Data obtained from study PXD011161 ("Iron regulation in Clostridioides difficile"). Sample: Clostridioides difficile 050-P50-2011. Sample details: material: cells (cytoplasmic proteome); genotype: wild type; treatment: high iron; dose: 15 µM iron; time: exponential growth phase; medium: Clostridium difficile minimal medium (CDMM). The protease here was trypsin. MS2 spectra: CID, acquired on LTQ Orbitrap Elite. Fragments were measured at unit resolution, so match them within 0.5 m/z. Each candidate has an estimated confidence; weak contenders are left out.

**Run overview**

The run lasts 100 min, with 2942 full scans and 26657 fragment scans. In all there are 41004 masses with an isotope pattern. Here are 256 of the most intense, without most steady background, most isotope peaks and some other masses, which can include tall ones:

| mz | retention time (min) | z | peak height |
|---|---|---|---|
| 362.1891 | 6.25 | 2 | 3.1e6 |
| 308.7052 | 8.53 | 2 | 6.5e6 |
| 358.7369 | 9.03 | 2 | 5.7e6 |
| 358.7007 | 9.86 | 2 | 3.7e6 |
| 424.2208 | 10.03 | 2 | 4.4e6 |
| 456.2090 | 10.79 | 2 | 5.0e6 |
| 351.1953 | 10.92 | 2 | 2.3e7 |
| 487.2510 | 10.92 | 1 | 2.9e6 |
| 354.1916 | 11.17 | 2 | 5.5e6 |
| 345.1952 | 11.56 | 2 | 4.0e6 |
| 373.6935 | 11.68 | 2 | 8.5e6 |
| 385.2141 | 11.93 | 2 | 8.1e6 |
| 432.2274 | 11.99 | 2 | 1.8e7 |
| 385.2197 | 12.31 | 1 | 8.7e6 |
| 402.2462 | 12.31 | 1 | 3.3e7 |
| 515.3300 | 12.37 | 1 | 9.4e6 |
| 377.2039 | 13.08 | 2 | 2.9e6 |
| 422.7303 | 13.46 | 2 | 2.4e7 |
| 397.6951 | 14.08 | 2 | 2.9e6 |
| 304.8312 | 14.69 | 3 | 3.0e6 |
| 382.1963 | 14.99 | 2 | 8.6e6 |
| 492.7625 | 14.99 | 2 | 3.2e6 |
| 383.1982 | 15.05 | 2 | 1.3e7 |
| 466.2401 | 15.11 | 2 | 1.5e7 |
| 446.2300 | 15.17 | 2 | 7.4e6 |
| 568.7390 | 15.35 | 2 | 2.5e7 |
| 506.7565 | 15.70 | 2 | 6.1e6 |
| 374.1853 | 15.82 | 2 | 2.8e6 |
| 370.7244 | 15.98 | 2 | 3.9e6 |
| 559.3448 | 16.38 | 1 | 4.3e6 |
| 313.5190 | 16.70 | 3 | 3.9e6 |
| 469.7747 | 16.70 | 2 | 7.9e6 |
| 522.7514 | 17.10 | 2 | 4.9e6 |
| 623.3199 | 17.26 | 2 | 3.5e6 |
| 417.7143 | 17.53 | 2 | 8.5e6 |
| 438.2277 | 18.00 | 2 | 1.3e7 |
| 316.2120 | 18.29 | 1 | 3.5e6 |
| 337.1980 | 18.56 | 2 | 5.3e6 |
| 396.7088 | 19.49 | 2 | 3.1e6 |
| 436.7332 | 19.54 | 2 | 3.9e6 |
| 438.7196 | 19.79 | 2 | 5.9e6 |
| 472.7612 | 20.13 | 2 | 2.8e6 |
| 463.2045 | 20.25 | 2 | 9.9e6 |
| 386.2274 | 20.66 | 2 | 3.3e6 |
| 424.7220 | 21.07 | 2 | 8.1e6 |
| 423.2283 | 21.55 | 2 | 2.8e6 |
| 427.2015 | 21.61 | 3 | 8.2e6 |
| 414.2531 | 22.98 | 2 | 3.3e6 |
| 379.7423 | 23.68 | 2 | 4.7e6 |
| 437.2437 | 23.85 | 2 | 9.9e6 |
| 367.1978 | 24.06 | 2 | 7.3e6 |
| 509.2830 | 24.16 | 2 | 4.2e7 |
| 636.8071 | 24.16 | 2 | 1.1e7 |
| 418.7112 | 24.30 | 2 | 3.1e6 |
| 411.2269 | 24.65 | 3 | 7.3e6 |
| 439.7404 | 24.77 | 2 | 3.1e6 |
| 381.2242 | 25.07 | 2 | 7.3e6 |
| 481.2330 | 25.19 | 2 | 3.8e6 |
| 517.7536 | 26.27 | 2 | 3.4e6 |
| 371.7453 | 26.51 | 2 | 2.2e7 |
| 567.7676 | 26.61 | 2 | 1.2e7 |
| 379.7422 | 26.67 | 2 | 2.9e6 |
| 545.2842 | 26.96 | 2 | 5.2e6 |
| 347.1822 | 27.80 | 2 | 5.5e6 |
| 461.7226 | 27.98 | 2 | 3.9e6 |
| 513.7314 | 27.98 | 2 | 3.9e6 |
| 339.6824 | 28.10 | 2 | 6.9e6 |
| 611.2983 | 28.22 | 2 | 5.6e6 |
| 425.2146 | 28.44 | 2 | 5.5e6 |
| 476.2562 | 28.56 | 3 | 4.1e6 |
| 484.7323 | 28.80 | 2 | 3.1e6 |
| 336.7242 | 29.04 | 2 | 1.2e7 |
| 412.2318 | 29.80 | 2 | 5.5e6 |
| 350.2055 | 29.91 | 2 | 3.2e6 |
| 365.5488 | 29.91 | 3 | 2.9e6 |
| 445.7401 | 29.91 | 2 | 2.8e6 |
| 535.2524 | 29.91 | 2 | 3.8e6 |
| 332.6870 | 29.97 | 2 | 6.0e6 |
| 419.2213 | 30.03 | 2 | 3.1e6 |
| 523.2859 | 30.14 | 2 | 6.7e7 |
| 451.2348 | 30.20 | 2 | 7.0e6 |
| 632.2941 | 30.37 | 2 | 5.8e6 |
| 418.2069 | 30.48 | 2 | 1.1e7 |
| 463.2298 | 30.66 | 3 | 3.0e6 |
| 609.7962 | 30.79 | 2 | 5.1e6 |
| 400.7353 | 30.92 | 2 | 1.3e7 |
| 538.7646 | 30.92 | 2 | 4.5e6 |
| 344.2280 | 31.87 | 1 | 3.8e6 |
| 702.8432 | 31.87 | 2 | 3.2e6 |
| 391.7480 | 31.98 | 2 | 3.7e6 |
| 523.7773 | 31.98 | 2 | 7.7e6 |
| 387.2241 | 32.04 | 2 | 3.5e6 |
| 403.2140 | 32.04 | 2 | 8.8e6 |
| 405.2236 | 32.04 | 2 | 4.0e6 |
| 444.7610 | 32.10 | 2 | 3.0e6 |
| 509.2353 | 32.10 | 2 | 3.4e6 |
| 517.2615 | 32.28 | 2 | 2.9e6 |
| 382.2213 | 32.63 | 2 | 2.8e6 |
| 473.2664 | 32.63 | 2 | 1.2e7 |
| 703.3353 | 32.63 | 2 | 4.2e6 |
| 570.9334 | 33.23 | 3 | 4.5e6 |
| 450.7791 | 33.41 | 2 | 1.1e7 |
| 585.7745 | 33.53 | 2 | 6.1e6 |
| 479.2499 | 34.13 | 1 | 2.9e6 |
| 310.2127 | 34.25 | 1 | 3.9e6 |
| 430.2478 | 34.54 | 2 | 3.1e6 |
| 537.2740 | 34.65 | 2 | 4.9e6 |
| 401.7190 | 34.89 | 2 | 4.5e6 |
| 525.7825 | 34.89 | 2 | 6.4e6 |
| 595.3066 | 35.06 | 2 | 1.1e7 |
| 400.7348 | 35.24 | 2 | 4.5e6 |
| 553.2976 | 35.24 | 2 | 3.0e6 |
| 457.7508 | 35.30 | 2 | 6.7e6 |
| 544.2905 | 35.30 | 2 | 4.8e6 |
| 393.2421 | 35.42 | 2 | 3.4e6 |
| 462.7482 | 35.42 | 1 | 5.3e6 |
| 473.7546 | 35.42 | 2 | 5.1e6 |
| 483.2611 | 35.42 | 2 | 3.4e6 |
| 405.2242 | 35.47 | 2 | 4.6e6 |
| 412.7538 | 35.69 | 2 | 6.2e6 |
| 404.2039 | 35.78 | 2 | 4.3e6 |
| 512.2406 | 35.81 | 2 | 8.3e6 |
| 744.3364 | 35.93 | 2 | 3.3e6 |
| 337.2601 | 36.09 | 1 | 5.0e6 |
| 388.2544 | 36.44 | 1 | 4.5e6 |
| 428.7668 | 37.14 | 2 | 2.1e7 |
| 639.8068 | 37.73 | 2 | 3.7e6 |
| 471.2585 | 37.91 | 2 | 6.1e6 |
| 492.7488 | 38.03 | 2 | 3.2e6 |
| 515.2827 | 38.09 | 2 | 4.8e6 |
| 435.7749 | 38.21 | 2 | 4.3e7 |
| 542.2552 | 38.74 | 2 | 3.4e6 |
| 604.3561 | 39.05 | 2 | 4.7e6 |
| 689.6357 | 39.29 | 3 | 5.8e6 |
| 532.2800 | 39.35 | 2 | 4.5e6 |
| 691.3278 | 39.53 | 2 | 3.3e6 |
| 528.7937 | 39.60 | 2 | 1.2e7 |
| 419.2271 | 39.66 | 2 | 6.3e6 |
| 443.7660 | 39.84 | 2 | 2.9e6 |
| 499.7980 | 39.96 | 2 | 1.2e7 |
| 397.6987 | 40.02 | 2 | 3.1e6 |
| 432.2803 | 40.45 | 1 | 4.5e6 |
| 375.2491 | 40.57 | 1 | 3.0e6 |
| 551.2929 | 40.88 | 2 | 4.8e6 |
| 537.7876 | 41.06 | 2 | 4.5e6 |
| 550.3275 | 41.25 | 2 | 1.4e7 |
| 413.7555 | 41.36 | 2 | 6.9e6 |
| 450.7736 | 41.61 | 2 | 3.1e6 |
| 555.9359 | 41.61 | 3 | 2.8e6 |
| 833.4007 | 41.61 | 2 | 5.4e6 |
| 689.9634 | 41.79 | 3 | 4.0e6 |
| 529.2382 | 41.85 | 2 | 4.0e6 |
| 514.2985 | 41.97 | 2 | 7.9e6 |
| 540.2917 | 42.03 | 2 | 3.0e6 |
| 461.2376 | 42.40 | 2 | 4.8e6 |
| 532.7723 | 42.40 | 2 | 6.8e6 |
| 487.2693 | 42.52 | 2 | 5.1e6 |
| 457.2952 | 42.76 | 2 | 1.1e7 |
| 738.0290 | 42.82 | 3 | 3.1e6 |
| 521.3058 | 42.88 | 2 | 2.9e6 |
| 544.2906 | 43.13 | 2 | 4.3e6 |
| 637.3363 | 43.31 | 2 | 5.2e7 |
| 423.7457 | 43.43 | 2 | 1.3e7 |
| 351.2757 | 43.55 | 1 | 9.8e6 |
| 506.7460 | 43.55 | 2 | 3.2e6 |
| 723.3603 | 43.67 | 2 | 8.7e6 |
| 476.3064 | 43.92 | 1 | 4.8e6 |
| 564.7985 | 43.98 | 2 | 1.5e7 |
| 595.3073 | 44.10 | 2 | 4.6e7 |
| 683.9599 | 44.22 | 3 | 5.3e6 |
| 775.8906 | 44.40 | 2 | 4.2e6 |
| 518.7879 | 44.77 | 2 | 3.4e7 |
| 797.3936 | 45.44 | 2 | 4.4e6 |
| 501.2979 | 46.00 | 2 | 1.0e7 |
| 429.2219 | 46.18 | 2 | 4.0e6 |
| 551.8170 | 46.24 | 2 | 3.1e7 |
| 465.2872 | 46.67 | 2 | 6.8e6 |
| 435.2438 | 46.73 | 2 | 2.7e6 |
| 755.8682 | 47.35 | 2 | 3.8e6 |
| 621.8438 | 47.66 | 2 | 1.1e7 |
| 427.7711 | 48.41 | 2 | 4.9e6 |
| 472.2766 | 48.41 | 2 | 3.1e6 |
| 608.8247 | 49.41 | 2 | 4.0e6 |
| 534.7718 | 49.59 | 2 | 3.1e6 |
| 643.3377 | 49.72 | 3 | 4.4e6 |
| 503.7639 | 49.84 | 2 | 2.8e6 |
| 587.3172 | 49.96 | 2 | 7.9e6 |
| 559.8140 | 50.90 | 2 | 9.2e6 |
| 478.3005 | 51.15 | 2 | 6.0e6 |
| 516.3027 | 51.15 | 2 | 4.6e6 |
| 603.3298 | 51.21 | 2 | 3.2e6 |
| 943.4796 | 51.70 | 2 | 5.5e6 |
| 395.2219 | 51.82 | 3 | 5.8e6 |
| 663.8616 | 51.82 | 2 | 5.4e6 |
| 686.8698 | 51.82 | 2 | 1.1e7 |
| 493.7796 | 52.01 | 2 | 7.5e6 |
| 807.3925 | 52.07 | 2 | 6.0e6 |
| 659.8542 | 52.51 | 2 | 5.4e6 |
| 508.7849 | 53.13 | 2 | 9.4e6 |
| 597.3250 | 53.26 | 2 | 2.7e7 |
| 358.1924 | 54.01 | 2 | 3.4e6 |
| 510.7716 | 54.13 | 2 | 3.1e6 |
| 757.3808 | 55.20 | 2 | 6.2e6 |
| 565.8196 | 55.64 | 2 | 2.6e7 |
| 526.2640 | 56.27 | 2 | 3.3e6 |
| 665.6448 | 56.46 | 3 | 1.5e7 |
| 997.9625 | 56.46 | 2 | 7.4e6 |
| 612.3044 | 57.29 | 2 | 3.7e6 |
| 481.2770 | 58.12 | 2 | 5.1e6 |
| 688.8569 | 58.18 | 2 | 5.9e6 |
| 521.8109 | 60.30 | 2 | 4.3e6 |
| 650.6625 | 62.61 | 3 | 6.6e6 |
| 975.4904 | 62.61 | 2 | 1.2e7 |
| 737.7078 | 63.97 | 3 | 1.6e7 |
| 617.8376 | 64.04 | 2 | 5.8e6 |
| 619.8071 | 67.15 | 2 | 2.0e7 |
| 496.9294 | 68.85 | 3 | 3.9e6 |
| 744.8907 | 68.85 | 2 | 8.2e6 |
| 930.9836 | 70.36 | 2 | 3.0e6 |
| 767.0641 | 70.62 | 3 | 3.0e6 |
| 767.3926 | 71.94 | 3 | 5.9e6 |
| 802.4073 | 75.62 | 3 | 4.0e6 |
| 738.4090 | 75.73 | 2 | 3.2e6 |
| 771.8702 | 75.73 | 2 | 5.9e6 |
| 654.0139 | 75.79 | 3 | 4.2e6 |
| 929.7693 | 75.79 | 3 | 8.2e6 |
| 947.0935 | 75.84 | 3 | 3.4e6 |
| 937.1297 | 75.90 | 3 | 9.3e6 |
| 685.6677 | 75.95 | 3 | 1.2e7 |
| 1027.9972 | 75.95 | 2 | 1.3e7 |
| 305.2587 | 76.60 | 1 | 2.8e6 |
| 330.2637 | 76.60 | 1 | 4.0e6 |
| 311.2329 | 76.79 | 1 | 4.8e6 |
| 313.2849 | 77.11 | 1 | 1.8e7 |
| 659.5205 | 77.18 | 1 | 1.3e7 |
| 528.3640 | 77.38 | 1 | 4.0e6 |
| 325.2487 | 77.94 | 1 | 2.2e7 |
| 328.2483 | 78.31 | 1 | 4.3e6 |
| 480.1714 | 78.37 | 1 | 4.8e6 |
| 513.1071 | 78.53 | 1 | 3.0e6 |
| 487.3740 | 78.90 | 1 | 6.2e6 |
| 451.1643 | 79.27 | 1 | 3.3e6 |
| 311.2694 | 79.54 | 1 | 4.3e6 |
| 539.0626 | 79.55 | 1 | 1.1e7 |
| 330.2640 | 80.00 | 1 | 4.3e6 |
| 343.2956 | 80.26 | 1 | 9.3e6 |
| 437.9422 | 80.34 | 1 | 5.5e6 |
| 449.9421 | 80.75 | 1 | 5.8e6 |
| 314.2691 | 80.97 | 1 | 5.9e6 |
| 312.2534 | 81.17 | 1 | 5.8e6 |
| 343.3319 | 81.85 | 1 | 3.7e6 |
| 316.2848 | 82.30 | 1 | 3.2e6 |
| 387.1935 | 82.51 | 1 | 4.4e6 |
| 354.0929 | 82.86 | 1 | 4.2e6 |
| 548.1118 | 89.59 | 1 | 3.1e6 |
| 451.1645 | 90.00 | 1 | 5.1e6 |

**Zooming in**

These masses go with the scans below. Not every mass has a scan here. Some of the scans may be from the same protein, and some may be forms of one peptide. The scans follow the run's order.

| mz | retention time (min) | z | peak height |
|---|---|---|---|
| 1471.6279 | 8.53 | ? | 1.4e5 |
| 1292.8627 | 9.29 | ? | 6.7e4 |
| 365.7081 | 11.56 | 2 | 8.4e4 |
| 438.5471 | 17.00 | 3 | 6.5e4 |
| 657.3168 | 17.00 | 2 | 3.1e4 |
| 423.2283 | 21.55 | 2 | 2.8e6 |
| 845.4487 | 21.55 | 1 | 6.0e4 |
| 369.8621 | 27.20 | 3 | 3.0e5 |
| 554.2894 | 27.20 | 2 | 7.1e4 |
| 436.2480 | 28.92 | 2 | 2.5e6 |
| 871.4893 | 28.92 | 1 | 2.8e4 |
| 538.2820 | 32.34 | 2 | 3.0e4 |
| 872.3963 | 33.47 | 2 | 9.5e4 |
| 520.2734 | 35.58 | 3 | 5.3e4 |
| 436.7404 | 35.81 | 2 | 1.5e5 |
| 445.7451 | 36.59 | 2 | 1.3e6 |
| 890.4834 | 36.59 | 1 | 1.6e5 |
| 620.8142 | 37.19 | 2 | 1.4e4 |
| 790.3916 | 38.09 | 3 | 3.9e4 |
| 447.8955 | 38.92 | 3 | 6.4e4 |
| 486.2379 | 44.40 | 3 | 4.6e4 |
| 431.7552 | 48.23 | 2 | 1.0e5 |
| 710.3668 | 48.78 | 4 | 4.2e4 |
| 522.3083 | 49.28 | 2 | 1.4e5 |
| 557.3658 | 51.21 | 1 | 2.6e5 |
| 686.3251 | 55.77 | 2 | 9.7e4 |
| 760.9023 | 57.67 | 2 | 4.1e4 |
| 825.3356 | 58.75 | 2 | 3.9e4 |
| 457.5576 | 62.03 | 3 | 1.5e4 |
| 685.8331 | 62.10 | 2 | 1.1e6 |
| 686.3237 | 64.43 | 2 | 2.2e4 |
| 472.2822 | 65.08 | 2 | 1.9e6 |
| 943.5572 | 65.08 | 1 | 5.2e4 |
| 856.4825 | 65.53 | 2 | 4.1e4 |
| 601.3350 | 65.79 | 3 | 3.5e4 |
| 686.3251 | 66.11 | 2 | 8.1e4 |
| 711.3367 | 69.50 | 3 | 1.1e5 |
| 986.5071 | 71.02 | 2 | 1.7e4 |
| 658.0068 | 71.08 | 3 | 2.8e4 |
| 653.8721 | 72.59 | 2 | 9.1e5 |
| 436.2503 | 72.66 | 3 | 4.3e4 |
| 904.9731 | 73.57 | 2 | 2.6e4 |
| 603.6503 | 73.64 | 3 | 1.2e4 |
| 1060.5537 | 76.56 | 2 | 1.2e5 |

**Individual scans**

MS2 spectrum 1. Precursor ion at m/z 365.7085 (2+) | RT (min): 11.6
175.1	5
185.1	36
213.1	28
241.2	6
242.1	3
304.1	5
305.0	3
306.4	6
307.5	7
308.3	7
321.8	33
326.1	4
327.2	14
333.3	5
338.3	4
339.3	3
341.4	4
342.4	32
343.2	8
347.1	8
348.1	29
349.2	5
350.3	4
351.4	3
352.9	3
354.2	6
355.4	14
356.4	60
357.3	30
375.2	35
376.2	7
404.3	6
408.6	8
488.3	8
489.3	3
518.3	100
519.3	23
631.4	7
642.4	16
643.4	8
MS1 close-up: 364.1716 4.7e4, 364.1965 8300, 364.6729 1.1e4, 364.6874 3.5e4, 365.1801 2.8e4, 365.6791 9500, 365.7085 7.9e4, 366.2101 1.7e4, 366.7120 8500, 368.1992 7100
Suggested sequence: VINAADK (prob. 55%)
From: Indolepyruvate oxidoreductase subunit beta (iorB, A0AAX3GYG2), if the peptide is right
Matched peaks: 185.1 a2, 213.1 b2, 327.2 b3, 333.3 y3, 356.4 precursor-H2O 2+, 404.3 y4, 518.3 y5, 519.3 y5 isotope, 631.4 y6

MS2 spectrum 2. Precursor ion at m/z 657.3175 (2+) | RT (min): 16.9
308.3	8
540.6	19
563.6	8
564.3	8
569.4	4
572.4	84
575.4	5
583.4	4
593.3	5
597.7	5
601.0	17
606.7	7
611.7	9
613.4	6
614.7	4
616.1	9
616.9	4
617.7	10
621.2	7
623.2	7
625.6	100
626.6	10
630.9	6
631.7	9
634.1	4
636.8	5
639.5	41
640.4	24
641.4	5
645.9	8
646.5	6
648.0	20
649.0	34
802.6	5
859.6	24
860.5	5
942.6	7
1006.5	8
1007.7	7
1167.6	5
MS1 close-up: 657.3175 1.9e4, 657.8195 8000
Suggested sequence: IGHM(ox)GENANLNK (prob. 99%)
From: Aminotransferase (KRM00_002778, A0A381ICQ2)
Matched peaks: 308.3 b3, 563.6 y10-H2O 2+, 572.4 y10 2+, 601.0 y11 2+, 613.4 a6, 802.6 y7, 859.6 y8, 860.5 y8 isotope, 1006.5 y9, 1167.6 b11

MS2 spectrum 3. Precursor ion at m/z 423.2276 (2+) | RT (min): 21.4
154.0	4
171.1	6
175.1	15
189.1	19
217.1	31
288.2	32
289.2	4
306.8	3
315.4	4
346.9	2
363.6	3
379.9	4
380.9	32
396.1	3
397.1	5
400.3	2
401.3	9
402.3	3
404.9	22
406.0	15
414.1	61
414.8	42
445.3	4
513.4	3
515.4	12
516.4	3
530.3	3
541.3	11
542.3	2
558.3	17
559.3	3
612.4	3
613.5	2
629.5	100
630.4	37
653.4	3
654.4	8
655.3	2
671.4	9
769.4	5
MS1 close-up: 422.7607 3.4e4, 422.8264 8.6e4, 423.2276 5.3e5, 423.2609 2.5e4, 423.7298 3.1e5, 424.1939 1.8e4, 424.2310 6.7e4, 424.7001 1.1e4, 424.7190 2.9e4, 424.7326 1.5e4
Suggested sequence: SENNIIR (prob. 99%)
From: Sporulation protein (CD630_27170, Q183F0)
Matched peaks: 175.1 y1, 189.1 a2, 217.1 b2, 288.2 y2, 379.9 y6 2+, 401.3 y3, 402.3 y3 isotope, 414.1 precursor-H2O 2+, 445.3 b4, 515.4 y4, 516.4 y4 isotope, 530.3 a5, 541.3 b5-NH3, 542.3 b5-NH3 isotope, 558.3 b5, 559.3 b5 isotope, 612.4 y5-NH3, 629.5 y5, 630.4 y5 isotope, 653.4 b6-H2O, 654.4 b6-NH3, 655.3 b6-NH3 isotope, 671.4 b6

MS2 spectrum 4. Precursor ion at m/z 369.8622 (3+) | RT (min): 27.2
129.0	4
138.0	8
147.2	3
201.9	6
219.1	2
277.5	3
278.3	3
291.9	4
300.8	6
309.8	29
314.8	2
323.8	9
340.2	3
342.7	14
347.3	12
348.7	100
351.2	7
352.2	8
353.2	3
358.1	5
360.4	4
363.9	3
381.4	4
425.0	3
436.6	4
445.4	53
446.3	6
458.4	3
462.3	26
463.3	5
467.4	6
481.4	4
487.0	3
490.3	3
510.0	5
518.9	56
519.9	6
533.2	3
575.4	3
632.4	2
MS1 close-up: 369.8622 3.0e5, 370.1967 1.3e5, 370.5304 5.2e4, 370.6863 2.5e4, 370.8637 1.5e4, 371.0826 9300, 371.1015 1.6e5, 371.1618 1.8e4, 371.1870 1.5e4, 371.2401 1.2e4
Suggested sequence: AM(ox)KEGLDSLK (prob. 99%)
From: Sporulation protein (CD630_27170, Q183F0)
Matched peaks: 147.2 y1, 219.1 b2, 323.8 b6 2+, 347.3 y3 or b3, 445.4 y8 2+, 462.3 y4, 463.3 y4 isotope, 481.4 b9 2+, 518.9 y9 2+, 533.2 b5, 575.4 y5, 632.4 y6

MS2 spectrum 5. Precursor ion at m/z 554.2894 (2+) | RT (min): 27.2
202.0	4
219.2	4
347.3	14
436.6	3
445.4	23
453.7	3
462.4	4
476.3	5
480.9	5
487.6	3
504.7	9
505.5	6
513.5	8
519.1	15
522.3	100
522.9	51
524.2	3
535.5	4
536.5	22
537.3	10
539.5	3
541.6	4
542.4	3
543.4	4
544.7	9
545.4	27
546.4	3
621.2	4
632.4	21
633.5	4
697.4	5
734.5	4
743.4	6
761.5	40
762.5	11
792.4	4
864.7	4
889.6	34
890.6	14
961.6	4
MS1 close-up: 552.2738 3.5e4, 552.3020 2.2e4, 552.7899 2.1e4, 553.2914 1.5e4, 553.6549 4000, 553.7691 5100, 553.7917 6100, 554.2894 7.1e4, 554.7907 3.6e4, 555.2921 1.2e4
Same neutral mass as scan 4, in a different charge state and at about the same time. Shared peaks include that scan's b2, y4, y6, y8 2+ and y9 2+.
Suggested sequence: AM(ox)KEGLDSLK (prob. 99%)
From: Sporulation protein (CD630_27170, Q183F0)
Matched peaks: 219.2 b2, 347.3 b3 or y3, 445.4 y8 2+, 462.4 y4, 476.3 b4, 519.1 y9 2+, 545.4 precursor-H2O 2+, 632.4 y6, 633.5 y6 isotope, 761.5 y7, 762.5 y7 isotope, 889.6 y8, 890.6 y8 isotope, 961.6 b9

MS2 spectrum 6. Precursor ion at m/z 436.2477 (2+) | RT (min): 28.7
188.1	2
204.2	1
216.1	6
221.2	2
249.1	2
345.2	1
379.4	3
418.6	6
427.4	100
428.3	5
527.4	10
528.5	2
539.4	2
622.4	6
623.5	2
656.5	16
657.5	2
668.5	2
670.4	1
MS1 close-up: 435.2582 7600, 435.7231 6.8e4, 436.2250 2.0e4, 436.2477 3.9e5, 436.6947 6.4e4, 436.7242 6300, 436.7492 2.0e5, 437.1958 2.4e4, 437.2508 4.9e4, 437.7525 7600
Suggested sequence: NTEPLIGK (prob. 99%)
From: Sporulation protein (CD630_27170, Q183F0)
Matched peaks: 204.2 y2, 216.1 b2, 345.2 b3, 379.4 y7 2+, 427.4 precursor-H2O 2+, 527.4 y5, 528.5 y5 isotope, 656.5 y6, 657.5 y6 isotope

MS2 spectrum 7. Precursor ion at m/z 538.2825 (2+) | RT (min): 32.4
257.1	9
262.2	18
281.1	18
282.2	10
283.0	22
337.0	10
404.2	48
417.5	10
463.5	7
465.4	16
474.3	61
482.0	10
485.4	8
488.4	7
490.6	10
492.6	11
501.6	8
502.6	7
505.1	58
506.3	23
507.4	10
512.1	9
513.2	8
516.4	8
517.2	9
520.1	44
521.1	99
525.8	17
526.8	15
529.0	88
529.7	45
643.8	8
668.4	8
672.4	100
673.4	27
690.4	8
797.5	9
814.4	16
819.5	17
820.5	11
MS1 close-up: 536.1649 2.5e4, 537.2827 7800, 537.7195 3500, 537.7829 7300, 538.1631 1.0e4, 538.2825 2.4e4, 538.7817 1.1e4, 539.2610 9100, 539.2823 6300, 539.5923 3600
Suggested sequence: GAQM(ox)PSLISR (prob. 99%)
From: Carbon starvation protein (cstA_2, A0A069AXC8)
Matched peaks: 257.1 b3, 262.2 y2, 337.0 y6 2+, 404.2 b4, 474.3 y8 2+, 488.4 y4, 529.0 precursor-H2O 2+, 672.4 y6, 673.4 y6 isotope, 797.5 b8-NH3, 814.4 b8, 819.5 y7, 820.5 y7 isotope

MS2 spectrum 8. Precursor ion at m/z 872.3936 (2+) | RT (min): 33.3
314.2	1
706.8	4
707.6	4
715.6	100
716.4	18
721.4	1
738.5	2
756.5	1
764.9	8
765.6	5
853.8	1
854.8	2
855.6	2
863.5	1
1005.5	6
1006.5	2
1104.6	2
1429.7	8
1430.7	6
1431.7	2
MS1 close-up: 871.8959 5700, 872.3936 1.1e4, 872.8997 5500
Suggested sequence: DVVPNNVEENNEQDK via the M+1 peak (prob. 85%)
From: Sporulation protein (CD630_27170, Q183F0)
Matched peaks: 314.2 b3, 715.6 y12 2+, 721.4 b7-NH3, 738.5 b7, 764.9 y13 2+, 1005.5 y8, 1006.5 y8 isotope, 1104.6 y9, 1429.7 y12, 1430.7 y12 isotope

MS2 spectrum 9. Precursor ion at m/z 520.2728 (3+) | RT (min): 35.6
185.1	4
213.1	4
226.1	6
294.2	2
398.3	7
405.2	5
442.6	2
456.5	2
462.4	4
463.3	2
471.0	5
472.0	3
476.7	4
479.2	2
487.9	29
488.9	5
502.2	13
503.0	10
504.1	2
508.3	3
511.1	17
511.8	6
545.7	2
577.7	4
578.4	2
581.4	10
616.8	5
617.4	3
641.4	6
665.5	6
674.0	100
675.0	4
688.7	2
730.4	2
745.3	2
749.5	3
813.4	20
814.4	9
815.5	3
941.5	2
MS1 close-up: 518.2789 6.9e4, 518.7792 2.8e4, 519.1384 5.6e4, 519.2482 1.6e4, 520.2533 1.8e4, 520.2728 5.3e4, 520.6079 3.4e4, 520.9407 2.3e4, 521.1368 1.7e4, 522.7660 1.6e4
Suggested sequence: VINAADKAEELGNSK (prob. 99%)
From: Indolepyruvate oxidoreductase subunit beta (iorB, A0AAX3GYG2)
Matched peaks: 185.1 a2, 213.1 b2, 398.3 b4, 405.2 y4, 545.7 y10 2+, 577.7 b11 2+, 581.4 y11 2+, 616.8 y12 2+, 674.0 y13 2+, 730.4 y14 2+

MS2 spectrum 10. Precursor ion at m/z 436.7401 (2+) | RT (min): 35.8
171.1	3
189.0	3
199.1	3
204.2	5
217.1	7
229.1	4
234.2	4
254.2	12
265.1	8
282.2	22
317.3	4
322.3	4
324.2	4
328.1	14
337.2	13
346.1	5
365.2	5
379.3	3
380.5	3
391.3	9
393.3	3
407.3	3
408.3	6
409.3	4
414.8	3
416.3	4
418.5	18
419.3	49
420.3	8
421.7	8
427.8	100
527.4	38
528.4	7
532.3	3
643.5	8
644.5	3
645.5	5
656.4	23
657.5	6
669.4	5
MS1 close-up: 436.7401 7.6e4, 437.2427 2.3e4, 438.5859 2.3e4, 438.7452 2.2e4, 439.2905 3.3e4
Compared with scan 6, this peptide measures about 0.98 Da heavier. Shared peaks include that scan's y2, y5, y6 and y7 2+.
Suggested sequence: N(deam)TEPLIGK (prob. 99%)
From: Sporulation protein (CD630_27170, Q183F0)
Matched peaks: 189.0 a2, 199.1 b2-H2O, 204.2 y2, 217.1 b2, 317.3 y3, 328.1 b3-H2O, 346.1 b3, 379.3 y7 2+, 427.8 precursor-H2O 2+, 527.4 y5, 528.4 y5 isotope, 656.4 y6, 657.5 y6 isotope, 669.4 b6

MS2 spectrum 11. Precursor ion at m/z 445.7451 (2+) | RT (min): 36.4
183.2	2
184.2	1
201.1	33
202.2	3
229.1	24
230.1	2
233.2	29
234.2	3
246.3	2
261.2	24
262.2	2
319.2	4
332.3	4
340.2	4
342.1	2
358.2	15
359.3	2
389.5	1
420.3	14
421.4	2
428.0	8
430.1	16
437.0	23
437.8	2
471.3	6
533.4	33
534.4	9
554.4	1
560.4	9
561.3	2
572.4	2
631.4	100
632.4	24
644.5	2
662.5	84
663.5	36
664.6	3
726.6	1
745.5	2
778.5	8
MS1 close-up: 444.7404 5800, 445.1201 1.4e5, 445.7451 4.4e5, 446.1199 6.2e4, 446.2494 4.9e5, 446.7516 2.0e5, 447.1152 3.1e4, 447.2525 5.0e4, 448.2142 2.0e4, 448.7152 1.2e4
Suggested sequence: DLELTTAK (prob. 99%)
From: Sporulation protein (CD630_27170, Q183F0)
Matched peaks: 201.1 a2, 229.1 b2, 319.2 y3, 340.2 b3-H2O, 358.2 b3, 359.3 b3 isotope, 420.3 y4, 421.4 y4 isotope, 437.0 precursor-H2O 2+, 471.3 b4, 533.4 y5, 534.4 y5 isotope, 554.4 b5-H2O, 572.4 b5, 662.5 y6, 663.5 y6 isotope

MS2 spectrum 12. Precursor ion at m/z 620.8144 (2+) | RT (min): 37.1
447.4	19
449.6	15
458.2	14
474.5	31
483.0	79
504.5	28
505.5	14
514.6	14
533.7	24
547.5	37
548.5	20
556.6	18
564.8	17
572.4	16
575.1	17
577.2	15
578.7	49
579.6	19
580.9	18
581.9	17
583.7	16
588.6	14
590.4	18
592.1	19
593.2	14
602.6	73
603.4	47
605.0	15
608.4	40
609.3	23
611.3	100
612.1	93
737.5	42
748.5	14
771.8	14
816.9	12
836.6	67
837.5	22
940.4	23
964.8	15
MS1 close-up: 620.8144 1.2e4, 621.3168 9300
Suggested sequence: FEKVEFNEAK (prob. 99%)
From: Sporulation protein (CD630_27170, Q183F0)
Matched peaks: 483.0 y8 2+, 504.5 b4, 547.5 y9 2+, 590.4 y5-H2O, 608.4 y5, 737.5 y6, 836.6 y7, 837.5 y7 isotope, 964.8 y8

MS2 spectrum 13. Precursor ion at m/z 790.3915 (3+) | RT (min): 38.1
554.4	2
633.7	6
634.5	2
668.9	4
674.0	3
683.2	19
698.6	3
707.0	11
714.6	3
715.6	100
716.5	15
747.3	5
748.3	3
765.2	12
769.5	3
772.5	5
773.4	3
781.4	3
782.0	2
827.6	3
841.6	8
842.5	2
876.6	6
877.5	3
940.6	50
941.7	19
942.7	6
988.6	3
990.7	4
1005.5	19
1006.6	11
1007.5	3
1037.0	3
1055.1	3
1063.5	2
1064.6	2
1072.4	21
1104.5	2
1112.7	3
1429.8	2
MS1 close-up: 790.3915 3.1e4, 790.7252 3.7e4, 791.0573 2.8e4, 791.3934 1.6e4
Suggested sequence: ILASNKDVVPNNVEENNEQDK (prob. 99%)
From: Sporulation protein (CD630_27170, Q183F0)
Matched peaks: 683.2 b13 2+, 715.6 y12 2+, 765.2 y13 2+, 841.6 b8, 842.5 b8 isotope, 876.6 y7, 877.5 y7 isotope, 940.6 b9, 941.7 b9 isotope, 988.6 y8-NH3, 990.7 b18 2+, 1005.5 y8, 1006.6 y8 isotope, 1072.4 y19 2+, 1104.5 y9, 1429.8 y12

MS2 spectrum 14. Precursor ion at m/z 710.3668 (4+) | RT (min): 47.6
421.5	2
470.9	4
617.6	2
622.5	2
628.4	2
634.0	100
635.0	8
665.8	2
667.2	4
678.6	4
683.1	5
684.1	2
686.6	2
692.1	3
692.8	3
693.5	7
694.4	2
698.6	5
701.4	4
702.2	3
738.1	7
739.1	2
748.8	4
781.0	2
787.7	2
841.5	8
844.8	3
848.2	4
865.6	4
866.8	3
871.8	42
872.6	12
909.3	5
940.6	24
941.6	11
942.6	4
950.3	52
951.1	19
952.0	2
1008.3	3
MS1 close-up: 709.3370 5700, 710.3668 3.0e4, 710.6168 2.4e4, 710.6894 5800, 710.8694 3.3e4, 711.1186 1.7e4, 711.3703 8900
Relative to scan 13, the neutral mass is about 469.29 Da heavier. Recurring here: scan 13's b9 and b13 2+. Shifted by that mass, divided by the ion's charge: scan 13's y12 2+ to 950.3 (y16 2+ here).
Suggested sequence: ILASNKDVVPNNVEENNEQDKVEIK (prob. 90%)
From: Sporulation protein (CD630_27170, Q183F0)
Matched peaks: 683.1 b13 2+, 871.8 y23 3+, 940.6 b9, 941.6 b9 isotope, 950.3 y16 2+

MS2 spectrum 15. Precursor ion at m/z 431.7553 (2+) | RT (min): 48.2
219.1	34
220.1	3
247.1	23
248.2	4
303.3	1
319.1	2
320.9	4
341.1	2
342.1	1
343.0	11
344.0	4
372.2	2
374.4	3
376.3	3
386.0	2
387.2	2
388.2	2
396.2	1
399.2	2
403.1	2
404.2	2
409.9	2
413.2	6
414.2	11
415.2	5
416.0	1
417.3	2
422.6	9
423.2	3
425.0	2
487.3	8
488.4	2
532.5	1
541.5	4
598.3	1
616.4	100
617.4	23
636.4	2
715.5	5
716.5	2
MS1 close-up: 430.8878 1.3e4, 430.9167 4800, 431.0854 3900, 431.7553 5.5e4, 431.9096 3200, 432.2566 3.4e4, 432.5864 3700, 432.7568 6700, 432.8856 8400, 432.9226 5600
Suggested sequence: FVELNIK (prob. 99%)
From: Indolepyruvate oxidoreductase subunit beta (iorB, A0AAX3GYG2)
Matched peaks: 219.1 a2, 247.1 b2, 374.4 y3, 376.3 b3, 422.6 precursor-H2O 2+, 487.3 y4, 488.4 y4 isotope, 616.4 y5, 617.4 y5 isotope, 715.5 y6, 716.5 b6

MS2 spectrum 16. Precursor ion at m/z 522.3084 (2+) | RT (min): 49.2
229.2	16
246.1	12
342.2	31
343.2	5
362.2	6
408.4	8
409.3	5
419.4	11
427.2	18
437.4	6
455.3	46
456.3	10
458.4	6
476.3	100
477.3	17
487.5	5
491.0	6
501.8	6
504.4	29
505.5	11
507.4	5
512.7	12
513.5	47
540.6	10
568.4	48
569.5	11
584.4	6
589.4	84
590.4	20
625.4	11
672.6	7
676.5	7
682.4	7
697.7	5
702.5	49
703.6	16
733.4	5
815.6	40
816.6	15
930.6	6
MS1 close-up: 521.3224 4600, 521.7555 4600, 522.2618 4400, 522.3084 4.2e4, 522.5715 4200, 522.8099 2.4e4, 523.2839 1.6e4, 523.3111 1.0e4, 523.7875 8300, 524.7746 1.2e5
Suggested sequence: IDIILGGSQK (prob. 99%)
From: Aminotransferase (KRM00_002778, A0A381ICQ2)
Matched peaks: 229.2 b2, 342.2 b3, 362.2 y3, 408.4 y8 2+, 419.4 y4, 427.2 a4, 437.4 b4-H2O, 455.3 b4, 456.3 b4 isotope, 476.3 y5, 477.3 y5 isotope, 513.5 precursor-H2O 2+, 568.4 b5, 569.5 b5 isotope, 589.4 y6, 590.4 y6 isotope, 625.4 b6, 682.4 b7, 702.5 y7, 703.6 y7 isotope, 815.6 y8, 816.6 y8 isotope, 930.6 y9

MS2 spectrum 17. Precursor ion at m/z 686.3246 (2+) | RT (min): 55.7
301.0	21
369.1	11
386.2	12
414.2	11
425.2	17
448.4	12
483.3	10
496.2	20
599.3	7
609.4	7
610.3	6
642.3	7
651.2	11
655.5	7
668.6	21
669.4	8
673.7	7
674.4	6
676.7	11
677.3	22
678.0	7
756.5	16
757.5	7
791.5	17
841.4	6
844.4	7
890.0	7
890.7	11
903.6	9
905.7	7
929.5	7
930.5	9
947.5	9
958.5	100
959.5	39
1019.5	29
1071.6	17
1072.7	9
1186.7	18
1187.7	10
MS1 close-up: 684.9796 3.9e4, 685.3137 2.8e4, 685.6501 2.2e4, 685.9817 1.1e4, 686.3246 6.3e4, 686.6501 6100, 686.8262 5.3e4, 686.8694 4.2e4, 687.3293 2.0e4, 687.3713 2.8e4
Suggested sequence: ANDLN(deam)SFLAYDK (prob. 65%)
From: Sporulation protein (CD630_27170, Q183F0), if the peptide is right
Matched peaks: 301.0 b3, 386.2 a4, 414.2 b4, 425.2 y3, 496.2 y4, 599.3 b6-NH3, 609.4 y5, 677.3 precursor-H2O 2+, 756.5 y6, 757.5 y6 isotope, 929.5 b9-H2O, 947.5 b9, 958.5 y8, 959.5 y8 isotope, 1071.6 y9, 1072.7 y9 isotope, 1186.7 y10, 1187.7 y10 isotope

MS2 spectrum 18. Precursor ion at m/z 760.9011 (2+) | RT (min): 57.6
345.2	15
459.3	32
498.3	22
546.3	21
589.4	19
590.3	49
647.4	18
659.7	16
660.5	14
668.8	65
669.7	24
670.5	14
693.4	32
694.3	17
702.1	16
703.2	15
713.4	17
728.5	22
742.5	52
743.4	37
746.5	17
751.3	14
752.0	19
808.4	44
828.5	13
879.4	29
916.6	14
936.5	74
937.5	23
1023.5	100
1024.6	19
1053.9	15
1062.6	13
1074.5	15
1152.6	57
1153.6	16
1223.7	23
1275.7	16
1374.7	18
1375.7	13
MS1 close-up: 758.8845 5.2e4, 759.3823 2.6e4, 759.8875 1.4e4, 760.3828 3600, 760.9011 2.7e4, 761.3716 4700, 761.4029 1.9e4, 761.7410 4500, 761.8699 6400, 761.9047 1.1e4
Suggested sequence: AILAESGADFSNVVK (prob. 99%)
From: Aminoacrylate/iminopropionate hydrolase/deaminase (yabJ, A0A031WH02)
Matched peaks: 345.2 y3, 459.3 y4, 498.3 b5, 546.3 y5, 668.8 y13 2+, 693.4 y6, 694.3 y6 isotope, 713.4 b8, 752.0 precursor-H2O 2+, 808.4 y7, 828.5 b9, 879.4 y8, 936.5 y9, 937.5 y9 isotope, 1023.5 y10, 1024.6 y10 isotope, 1062.6 b11, 1152.6 y11, 1153.6 y11 isotope, 1223.7 y12, 1275.7 b13, 1374.7 b14, 1375.7 b14 isotope

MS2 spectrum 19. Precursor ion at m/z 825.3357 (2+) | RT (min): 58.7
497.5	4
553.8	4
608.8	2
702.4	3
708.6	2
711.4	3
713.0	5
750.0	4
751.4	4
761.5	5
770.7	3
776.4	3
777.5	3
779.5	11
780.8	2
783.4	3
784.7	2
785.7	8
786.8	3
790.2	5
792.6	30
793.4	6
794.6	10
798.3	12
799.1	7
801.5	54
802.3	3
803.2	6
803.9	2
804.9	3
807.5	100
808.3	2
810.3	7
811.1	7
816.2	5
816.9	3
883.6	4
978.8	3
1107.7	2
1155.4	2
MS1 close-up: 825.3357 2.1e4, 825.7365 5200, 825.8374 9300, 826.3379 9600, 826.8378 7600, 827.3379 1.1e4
Suggested sequence: no peptide assigned

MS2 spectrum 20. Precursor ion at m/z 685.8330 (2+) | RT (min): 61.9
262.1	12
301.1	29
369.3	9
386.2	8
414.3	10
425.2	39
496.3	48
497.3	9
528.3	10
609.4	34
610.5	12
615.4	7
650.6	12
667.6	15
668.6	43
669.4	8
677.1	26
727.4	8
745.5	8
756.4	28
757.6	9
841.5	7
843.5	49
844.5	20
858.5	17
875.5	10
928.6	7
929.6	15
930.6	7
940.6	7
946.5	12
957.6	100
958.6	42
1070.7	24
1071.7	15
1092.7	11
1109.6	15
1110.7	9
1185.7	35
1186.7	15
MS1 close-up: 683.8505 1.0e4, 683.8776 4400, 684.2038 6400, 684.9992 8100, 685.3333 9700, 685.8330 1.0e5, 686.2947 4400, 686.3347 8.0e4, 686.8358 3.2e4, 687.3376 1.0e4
Suggested sequence: ANDLNSFLAYDK (prob. 99%)
From: Sporulation protein (CD630_27170, Q183F0)
Matched peaks: 262.1 y2, 301.1 b3, 386.2 a4, 414.3 b4, 425.2 y3, 496.3 y4, 497.3 y4 isotope, 528.3 b5, 609.4 y5, 610.5 y5 isotope, 615.4 b6, 650.6 y11 2+, 677.1 precursor-H2O 2+, 745.5 b7-NH3, 756.4 y6, 757.6 y6 isotope, 843.5 y7, 844.5 y7 isotope, 858.5 b8-NH3, 875.5 b8, 928.6 b9-H2O, 929.6 b9-NH3, 930.6 b9-NH3 isotope, 940.6 y8-NH3, 946.5 b9, 957.6 y8, 958.6 y8 isotope, 1070.7 y9, 1071.7 y9 isotope, 1092.7 b10-NH3, 1109.6 b10, 1110.7 b10 isotope, 1185.7 y10, 1186.7 y10 isotope

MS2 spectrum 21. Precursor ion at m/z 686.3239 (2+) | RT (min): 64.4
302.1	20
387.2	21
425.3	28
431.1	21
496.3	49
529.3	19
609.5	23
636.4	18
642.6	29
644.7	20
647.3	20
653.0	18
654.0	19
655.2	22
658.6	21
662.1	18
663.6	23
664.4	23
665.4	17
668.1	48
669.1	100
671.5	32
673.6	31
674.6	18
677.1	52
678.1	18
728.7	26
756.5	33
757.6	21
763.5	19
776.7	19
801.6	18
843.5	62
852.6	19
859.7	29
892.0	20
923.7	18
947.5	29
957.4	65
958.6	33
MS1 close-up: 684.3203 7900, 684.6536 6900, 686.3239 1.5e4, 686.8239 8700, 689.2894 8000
Relative to scan 20, the neutral mass is about 0.98 Da heavier. Shared peaks include that scan's y3, y4, y5, y6, y7 and y8.
Suggested sequence: AN(deam)DLNSFLAYDK (prob. 95%)
From: Sporulation protein (CD630_27170, Q183F0)
Matched peaks: 302.1 b3, 387.2 a4, 425.3 y3, 496.3 y4, 529.3 b5, 609.5 y5, 677.1 precursor-H2O 2+, 756.5 y6, 757.6 y6 isotope, 763.5 b7, 843.5 y7, 947.5 b9, 957.4 y8, 958.6 y8 isotope

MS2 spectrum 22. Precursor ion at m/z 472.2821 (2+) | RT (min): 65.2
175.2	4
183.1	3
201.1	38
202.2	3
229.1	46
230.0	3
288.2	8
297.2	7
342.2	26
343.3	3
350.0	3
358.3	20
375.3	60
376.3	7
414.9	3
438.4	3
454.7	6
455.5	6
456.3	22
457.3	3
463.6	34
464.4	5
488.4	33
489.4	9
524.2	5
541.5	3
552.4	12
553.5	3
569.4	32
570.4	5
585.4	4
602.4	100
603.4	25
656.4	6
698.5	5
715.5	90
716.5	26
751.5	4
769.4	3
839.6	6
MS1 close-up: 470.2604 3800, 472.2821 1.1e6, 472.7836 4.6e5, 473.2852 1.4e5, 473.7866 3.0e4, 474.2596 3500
Suggested sequence: DLLNISLR (prob. 99%)
From: Sporulation protein (CD630_27170, Q183F0)
Matched peaks: 175.2 y1, 201.1 a2, 229.1 b2, 288.2 y2, 342.2 b3, 358.3 y6 2+ or y3-NH3, 375.3 y3, 376.3 y3 isotope, 414.9 y7 2+, 438.4 b4-H2O, 456.3 b4, 457.3 b4 isotope, 463.6 precursor-H2O 2+, 488.4 y4, 489.4 y4 isotope, 541.5 a5, 552.4 b5-NH3, 553.5 b5-NH3 isotope, 569.4 b5, 570.4 b5 isotope, 585.4 y5-NH3, 602.4 y5, 603.4 y5 isotope, 656.4 b6, 698.5 y6-NH3, 715.5 y6, 716.5 y6 isotope, 751.5 b7-H2O, 769.4 b7

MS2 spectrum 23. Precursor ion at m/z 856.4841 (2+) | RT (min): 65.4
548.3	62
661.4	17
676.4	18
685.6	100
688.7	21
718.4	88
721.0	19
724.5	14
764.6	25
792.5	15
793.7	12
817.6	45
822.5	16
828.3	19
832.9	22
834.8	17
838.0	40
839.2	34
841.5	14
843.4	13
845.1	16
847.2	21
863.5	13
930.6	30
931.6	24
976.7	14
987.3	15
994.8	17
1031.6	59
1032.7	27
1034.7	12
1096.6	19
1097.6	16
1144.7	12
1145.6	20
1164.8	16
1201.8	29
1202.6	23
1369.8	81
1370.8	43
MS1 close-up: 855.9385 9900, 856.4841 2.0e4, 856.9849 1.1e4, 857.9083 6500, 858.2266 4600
Suggested sequence: AISAPAGLTIVGISQDAK (prob. 99%)
From: Aminotransferase (KRM00_002778, A0A381ICQ2)
Matched peaks: 548.3 y5, 661.4 y6, 685.6 y14 2+, 718.4 y7, 721.0 y15 2+, 764.6 y16 2+ or b9-H2O, 817.6 y8, 930.6 y9, 976.7 b11-H2O, 994.8 b11, 1031.6 y10, 1032.7 y10 isotope, 1144.7 y11, 1164.8 b13, 1201.8 y12, 1202.6 y12 isotope, 1369.8 y14, 1370.8 y14 isotope

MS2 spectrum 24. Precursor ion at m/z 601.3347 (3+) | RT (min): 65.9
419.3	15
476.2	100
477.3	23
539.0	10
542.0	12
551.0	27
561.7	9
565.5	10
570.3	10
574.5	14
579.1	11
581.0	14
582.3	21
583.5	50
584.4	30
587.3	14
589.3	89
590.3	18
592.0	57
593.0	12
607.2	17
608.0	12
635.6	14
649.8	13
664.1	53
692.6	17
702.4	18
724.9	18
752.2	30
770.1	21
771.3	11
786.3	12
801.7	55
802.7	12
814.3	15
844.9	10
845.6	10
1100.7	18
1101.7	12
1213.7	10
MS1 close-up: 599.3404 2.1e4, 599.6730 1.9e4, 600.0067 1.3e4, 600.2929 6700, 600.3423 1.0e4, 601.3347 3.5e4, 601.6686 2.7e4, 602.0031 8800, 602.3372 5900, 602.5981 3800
Against scan 16, the neutral mass is about 758.38 Da heavier. Recurring here: that scan's y4, y5, y6 and y7. Moved by the same mass: that scan's b4 to 1213.7 (b11 here).
Suggested sequence: LSVDESKIDIILGGSQK (prob. 90%)
From: Aminotransferase (KRM00_002778, A0A381ICQ2)
Matched peaks: 419.3 y4, 476.2 y5, 477.3 y5 isotope, 551.0 b10 2+, 589.3 y6, 590.3 y6 isotope, 607.2 b11 2+, 664.1 b12 2+, 692.6 b13 2+, 702.4 y7, 752.2 y14 2+, 801.7 y15 2+, 844.9 y16 2+, 1213.7 b11

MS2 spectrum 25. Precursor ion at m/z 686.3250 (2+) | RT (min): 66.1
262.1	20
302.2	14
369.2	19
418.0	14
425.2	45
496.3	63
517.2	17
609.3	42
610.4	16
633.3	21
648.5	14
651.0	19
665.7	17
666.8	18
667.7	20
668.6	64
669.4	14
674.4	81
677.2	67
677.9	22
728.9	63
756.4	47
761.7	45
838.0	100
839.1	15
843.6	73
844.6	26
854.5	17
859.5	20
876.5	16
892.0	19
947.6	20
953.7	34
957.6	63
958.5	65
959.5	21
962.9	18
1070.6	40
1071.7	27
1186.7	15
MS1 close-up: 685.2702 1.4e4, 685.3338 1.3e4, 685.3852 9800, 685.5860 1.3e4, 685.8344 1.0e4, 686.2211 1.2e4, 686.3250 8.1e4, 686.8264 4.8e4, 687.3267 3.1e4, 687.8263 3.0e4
Suggested sequence: ANDLN(deam)SFLAYDK (prob. 50%); else AN(deam)DLNSFLAYDK (prob. 45%)
The doubt is over which residue is modified.
From: Sporulation protein (CD630_27170, Q183F0)
Matched peaks for the first candidate: 262.1 y2, 425.2 y3, 496.3 y4, 609.3 y5, 610.4 y5 isotope, 651.0 y11 2+, 677.2 precursor-H2O 2+, 756.4 y6, 843.6 y7, 844.6 y7 isotope, 859.5 b8-NH3, 876.5 b8, 958.5 y8, 959.5 y8 isotope, 1186.7 y10

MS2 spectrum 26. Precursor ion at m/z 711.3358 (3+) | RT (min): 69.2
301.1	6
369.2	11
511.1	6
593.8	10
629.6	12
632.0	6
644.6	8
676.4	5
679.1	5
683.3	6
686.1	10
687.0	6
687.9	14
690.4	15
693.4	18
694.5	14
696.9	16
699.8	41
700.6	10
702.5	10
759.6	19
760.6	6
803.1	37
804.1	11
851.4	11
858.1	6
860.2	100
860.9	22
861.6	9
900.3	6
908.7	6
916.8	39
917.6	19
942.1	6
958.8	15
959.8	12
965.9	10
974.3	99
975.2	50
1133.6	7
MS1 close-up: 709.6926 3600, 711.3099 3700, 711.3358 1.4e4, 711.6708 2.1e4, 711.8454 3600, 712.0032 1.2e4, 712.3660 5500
Suggested sequence: ANDLNSFLAYDKM(ox)ELSER (prob. 99%)
From: Sporulation protein (CD630_27170, Q183F0)
Matched peaks: 301.1 b3, 511.1 b5-NH3, 593.8 y9 2+, 629.6 y10 2+, 686.1 y11 2+, 687.9 y17 3+, 759.6 y12 2+, 803.1 y13 2+, 851.4 y14-NH3 2+ or y14-H2O 2+, 860.2 y14 2+, 916.8 y15 2+, 974.3 y16 2+

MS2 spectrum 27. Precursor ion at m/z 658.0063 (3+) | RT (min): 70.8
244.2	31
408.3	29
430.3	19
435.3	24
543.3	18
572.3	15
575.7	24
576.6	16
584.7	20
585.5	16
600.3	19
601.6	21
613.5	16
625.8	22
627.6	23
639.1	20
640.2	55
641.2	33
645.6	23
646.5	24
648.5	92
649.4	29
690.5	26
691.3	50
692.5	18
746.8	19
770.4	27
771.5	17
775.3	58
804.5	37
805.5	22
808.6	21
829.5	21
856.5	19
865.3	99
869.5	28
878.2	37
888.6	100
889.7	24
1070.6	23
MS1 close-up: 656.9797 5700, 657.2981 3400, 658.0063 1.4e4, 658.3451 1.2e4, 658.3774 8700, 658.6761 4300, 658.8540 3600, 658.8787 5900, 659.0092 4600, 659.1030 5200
Suggested sequence: VQNSEVIVLDALNM(ox)DAPK (prob. 90%)
From: Large ribosomal subunit protein uL4 (rplD, Q18CF9)
Matched peaks: 244.2 y2, 430.3 y4, 543.3 y10-H2O 2+, 691.3 y6, 692.5 y6 isotope, 770.4 b7, 771.5 b7 isotope, 804.5 y7, 805.5 y7 isotope, 829.5 b15 2+, 865.3 b16 2+, 869.5 b8

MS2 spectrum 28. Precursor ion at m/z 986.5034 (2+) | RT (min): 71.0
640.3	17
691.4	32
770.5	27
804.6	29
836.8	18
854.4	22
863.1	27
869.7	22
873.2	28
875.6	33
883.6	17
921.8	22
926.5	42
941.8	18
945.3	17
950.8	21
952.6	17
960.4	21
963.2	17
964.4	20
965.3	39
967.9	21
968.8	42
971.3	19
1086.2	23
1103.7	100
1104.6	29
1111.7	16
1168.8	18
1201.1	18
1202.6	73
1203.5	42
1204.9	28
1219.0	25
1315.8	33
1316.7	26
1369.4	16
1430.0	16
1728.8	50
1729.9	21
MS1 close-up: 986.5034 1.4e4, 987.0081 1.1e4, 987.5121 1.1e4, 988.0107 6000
Same neutral mass as scan 27, at another charge and at about the same time. Recurring here: scan 27's b7, b8, y6 and y7.
Suggested sequence: VQNSEVIVLDALNM(ox)DAPK (prob. 90%)
From: Large ribosomal subunit protein uL4 (rplD, Q18CF9)
Matched peaks: 640.3 b6-NH3, 691.4 y6, 770.5 b7, 804.6 y7, 869.7 b8, 873.2 y16 2+, 875.6 y8, 1103.7 y10, 1104.6 y10 isotope, 1168.8 b11, 1202.6 y11, 1203.5 y11 isotope, 1315.8 y12, 1316.7 y12 isotope, 1728.8 b16, 1729.9 b16 isotope

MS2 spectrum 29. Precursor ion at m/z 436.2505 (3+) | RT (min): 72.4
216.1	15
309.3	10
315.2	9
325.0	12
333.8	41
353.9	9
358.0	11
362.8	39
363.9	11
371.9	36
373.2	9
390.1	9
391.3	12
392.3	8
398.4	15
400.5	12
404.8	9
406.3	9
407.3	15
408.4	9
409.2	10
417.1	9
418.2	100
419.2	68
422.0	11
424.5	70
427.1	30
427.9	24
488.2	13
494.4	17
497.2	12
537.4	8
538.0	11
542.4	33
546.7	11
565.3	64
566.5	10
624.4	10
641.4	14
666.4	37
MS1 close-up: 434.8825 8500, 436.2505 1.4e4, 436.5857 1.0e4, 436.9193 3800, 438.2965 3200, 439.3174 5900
Suggested sequence: NTVLNVTASFLK (prob. 99%)
From: Sporulation protein (CD630_27170, Q183F0)
Matched peaks: 216.1 b2, 315.2 b3, 333.8 y6 2+, 362.8 b7-H2O 2+, 371.9 b7 2+, 398.4 b8-H2O 2+, 407.3 y3, 494.4 y4, 497.2 y9 2+, 542.4 b5, 546.7 y10 2+, 565.3 y5, 566.5 y5 isotope, 641.4 b6, 666.4 y6

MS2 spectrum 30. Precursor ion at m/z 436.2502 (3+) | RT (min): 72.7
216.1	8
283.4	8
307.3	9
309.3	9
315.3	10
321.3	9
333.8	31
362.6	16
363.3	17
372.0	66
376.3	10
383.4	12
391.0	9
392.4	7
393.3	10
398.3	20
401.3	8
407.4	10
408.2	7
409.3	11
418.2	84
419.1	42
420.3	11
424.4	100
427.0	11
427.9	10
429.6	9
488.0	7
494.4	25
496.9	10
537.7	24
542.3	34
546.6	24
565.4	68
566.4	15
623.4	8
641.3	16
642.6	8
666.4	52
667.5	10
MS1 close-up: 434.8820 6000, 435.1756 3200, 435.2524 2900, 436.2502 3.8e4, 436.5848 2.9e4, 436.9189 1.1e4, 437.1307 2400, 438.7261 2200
The same precursor as scan 29 and at about the same time. Recurring here: that scan's b6, b7 2+, y4, y5, y6, y6 2+, y9 2+ and y10 2+.
Suggested sequence: NTVLNVTASFLK (prob. 99%)
From: Sporulation protein (CD630_27170, Q183F0)
Matched peaks: 216.1 b2, 283.4 y5 2+, 315.3 b3, 321.3 b6 2+, 333.8 y6 2+, 372.0 b7 2+, 383.4 y7 2+, 407.4 y3 or b8 2+, 488.0 y9-H2O 2+, 494.4 y4, 496.9 y9 2+, 542.3 b5, 546.6 y10 2+, 565.4 y5, 566.4 y5 isotope, 623.4 b6-H2O, 641.3 b6, 666.4 y6, 667.5 y6 isotope

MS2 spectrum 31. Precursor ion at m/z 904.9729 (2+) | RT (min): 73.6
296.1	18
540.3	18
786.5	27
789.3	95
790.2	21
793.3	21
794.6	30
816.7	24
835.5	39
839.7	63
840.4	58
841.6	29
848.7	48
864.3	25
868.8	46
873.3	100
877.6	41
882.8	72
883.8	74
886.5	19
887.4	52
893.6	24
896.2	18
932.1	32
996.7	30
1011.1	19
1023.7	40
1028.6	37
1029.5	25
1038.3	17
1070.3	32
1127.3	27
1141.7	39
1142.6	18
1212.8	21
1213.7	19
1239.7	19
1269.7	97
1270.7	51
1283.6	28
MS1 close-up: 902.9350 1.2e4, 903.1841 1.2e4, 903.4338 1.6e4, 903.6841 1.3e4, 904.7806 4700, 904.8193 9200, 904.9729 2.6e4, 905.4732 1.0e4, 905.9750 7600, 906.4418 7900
Suggested sequence: IPESIGALELTDYM(ox)LK (prob. 90%)
From: Aminotransferase (KRM00_002778, A0A381ICQ2)
Matched peaks: 540.3 b5, 786.5 y6, 848.7 y15 2+, 896.2 precursor-H2O 2+, 1023.7 b10, 1028.6 y8, 1029.5 y8 isotope, 1141.7 y9, 1142.6 y9 isotope, 1212.8 y10, 1213.7 y10 isotope, 1239.7 b12, 1269.7 y11, 1270.7 y11 isotope

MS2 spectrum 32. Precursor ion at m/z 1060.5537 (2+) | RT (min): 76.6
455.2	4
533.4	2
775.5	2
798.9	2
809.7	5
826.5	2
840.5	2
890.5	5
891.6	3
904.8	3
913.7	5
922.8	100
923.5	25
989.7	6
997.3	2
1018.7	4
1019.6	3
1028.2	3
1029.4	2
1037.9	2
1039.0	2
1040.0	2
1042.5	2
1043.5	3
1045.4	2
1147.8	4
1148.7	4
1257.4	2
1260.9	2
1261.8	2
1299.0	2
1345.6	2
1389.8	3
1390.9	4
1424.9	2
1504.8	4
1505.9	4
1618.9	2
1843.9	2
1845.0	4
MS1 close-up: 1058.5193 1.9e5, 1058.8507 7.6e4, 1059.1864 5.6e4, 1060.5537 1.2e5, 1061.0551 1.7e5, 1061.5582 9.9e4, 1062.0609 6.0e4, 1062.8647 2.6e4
Suggested sequence: YIPEIDELEKDLELTTAK (prob. 99%)
From: Sporulation protein (CD630_27170, Q183F0)
Matched peaks: 533.4 y5, 775.5 y7, 809.7 y14 2+, 890.5 y8, 891.6 y8 isotope, 913.7 y16-H2O 2+, 922.8 y16 2+, 1018.7 y9, 1019.6 y9 isotope, 1147.8 y10, 1260.9 y11, 1261.8 y11 isotope, 1345.6 b11, 1389.8 y12, 1504.8 y13, 1505.9 y13 isotope

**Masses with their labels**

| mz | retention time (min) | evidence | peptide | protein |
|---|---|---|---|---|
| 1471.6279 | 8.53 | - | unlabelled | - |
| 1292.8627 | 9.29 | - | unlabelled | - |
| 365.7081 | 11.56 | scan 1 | VINAADK (uncertain) | iorB, if the peptide is right |
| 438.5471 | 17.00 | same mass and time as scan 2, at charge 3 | IGHM(ox)GENANLNK | Aminotransferase (A0A381ICQ2) |
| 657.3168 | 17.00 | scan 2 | IGHM(ox)GENANLNK | Aminotransferase (A0A381ICQ2) |
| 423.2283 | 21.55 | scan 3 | SENNIIR | Sporulation protein (Q183F0) |
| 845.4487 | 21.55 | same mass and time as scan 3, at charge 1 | SENNIIR | Sporulation protein (Q183F0) |
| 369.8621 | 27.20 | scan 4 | AM(ox)KEGLDSLK | Sporulation protein (Q183F0) |
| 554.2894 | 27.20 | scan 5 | AM(ox)KEGLDSLK | Sporulation protein (Q183F0) |
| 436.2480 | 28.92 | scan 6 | NTEPLIGK | Sporulation protein (Q183F0) |
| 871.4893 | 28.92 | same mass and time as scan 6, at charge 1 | NTEPLIGK | Sporulation protein (Q183F0) |
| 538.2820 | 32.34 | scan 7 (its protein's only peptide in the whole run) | GAQM(ox)PSLISR | Carbon starvation protein (A0A069AXC8) (rests on one peptide) |
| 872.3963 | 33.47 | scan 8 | DVVPNNVEENNEQDK via the M+1 peak | Sporulation protein (Q183F0) |
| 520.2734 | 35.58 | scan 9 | VINAADKAEELGNSK | iorB |
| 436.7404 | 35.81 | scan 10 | N(deam)TEPLIGK | Sporulation protein (Q183F0) |
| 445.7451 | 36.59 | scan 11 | DLELTTAK | Sporulation protein (Q183F0) |
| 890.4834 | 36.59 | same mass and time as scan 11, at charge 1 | DLELTTAK | Sporulation protein (Q183F0) |
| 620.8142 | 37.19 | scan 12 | FEKVEFNEAK | Sporulation protein (Q183F0) |
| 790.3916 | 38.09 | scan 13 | ILASNKDVVPNNVEENNEQDK | Sporulation protein (Q183F0) |
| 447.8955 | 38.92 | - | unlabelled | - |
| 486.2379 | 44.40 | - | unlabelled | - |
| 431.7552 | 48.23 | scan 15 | FVELNIK | iorB |
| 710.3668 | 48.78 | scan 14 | ILASNKDVVPNNVEENNEQDKVEIK | Sporulation protein (Q183F0) |
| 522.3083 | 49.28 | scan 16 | IDIILGGSQK | Aminotransferase (A0A381ICQ2) |
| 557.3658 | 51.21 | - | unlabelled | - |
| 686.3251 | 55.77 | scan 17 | ANDLN(deam)SFLAYDK (uncertain) | Sporulation protein (Q183F0), if the peptide is right |
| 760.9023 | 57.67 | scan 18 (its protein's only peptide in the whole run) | AILAESGADFSNVVK | yabJ (rests on one peptide) |
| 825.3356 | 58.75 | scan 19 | unlabelled | - |
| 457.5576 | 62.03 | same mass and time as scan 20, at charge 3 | ANDLNSFLAYDK | Sporulation protein (Q183F0) |
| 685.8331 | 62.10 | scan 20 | ANDLNSFLAYDK | Sporulation protein (Q183F0) |
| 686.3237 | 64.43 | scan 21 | AN(deam)DLNSFLAYDK | Sporulation protein (Q183F0) |
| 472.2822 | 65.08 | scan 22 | DLLNISLR | Sporulation protein (Q183F0) |
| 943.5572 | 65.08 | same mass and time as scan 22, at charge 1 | DLLNISLR | Sporulation protein (Q183F0) |
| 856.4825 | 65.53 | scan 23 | AISAPAGLTIVGISQDAK | Aminotransferase (A0A381ICQ2) |
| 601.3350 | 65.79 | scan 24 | LSVDESKIDIILGGSQK | Aminotransferase (A0A381ICQ2) |
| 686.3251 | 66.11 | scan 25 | ANDLN(deam)SFLAYDK (site uncertain) | Sporulation protein (Q183F0) |
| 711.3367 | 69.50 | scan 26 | ANDLNSFLAYDKM(ox)ELSER | Sporulation protein (Q183F0) |
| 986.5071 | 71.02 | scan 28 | VQNSEVIVLDALNM(ox)DAPK | rplD |
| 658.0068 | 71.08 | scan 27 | VQNSEVIVLDALNM(ox)DAPK | rplD |
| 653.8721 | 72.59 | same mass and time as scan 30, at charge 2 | NTVLNVTASFLK | Sporulation protein (Q183F0) |
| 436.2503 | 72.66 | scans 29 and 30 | NTVLNVTASFLK | Sporulation protein (Q183F0) |
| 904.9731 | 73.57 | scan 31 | IPESIGALELTDYM(ox)LK | Aminotransferase (A0A381ICQ2) |
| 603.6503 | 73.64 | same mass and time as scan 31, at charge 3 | IPESIGALELTDYM(ox)LK | Aminotransferase (A0A381ICQ2) |
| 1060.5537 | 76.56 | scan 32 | YIPEIDELEKDLELTTAK | Sporulation protein (Q183F0) |

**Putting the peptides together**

- Scans 2, 16, 23, 24 and 31: 5 peptides of Aminotransferase (KRM00_002778, A0A381ICQ2). These scans cover residues 175-209, 302-317 and 337-348 of its 380 residues.
- Scans 3, 4, 5, 6, 8, 10, 11, 12, 13, 14, 20, 21, 22, 25, 26, 29, 30 and 32: 13 peptides of Sporulation protein (CD630_27170, Q183F0). These scans cover residues 5-23, 40-49, 67-74, 80-97, 105-132, 148-155 and 190-214 of its 847 residues. Scan 17 may belong here too.
- Scans 9 and 15: 2 peptides of Indolepyruvate oxidoreductase subunit beta (iorB, A0AAX3GYG2). These scans cover residues 127-141 and 174-180 of its 191 residues. Scan 1 may belong here too.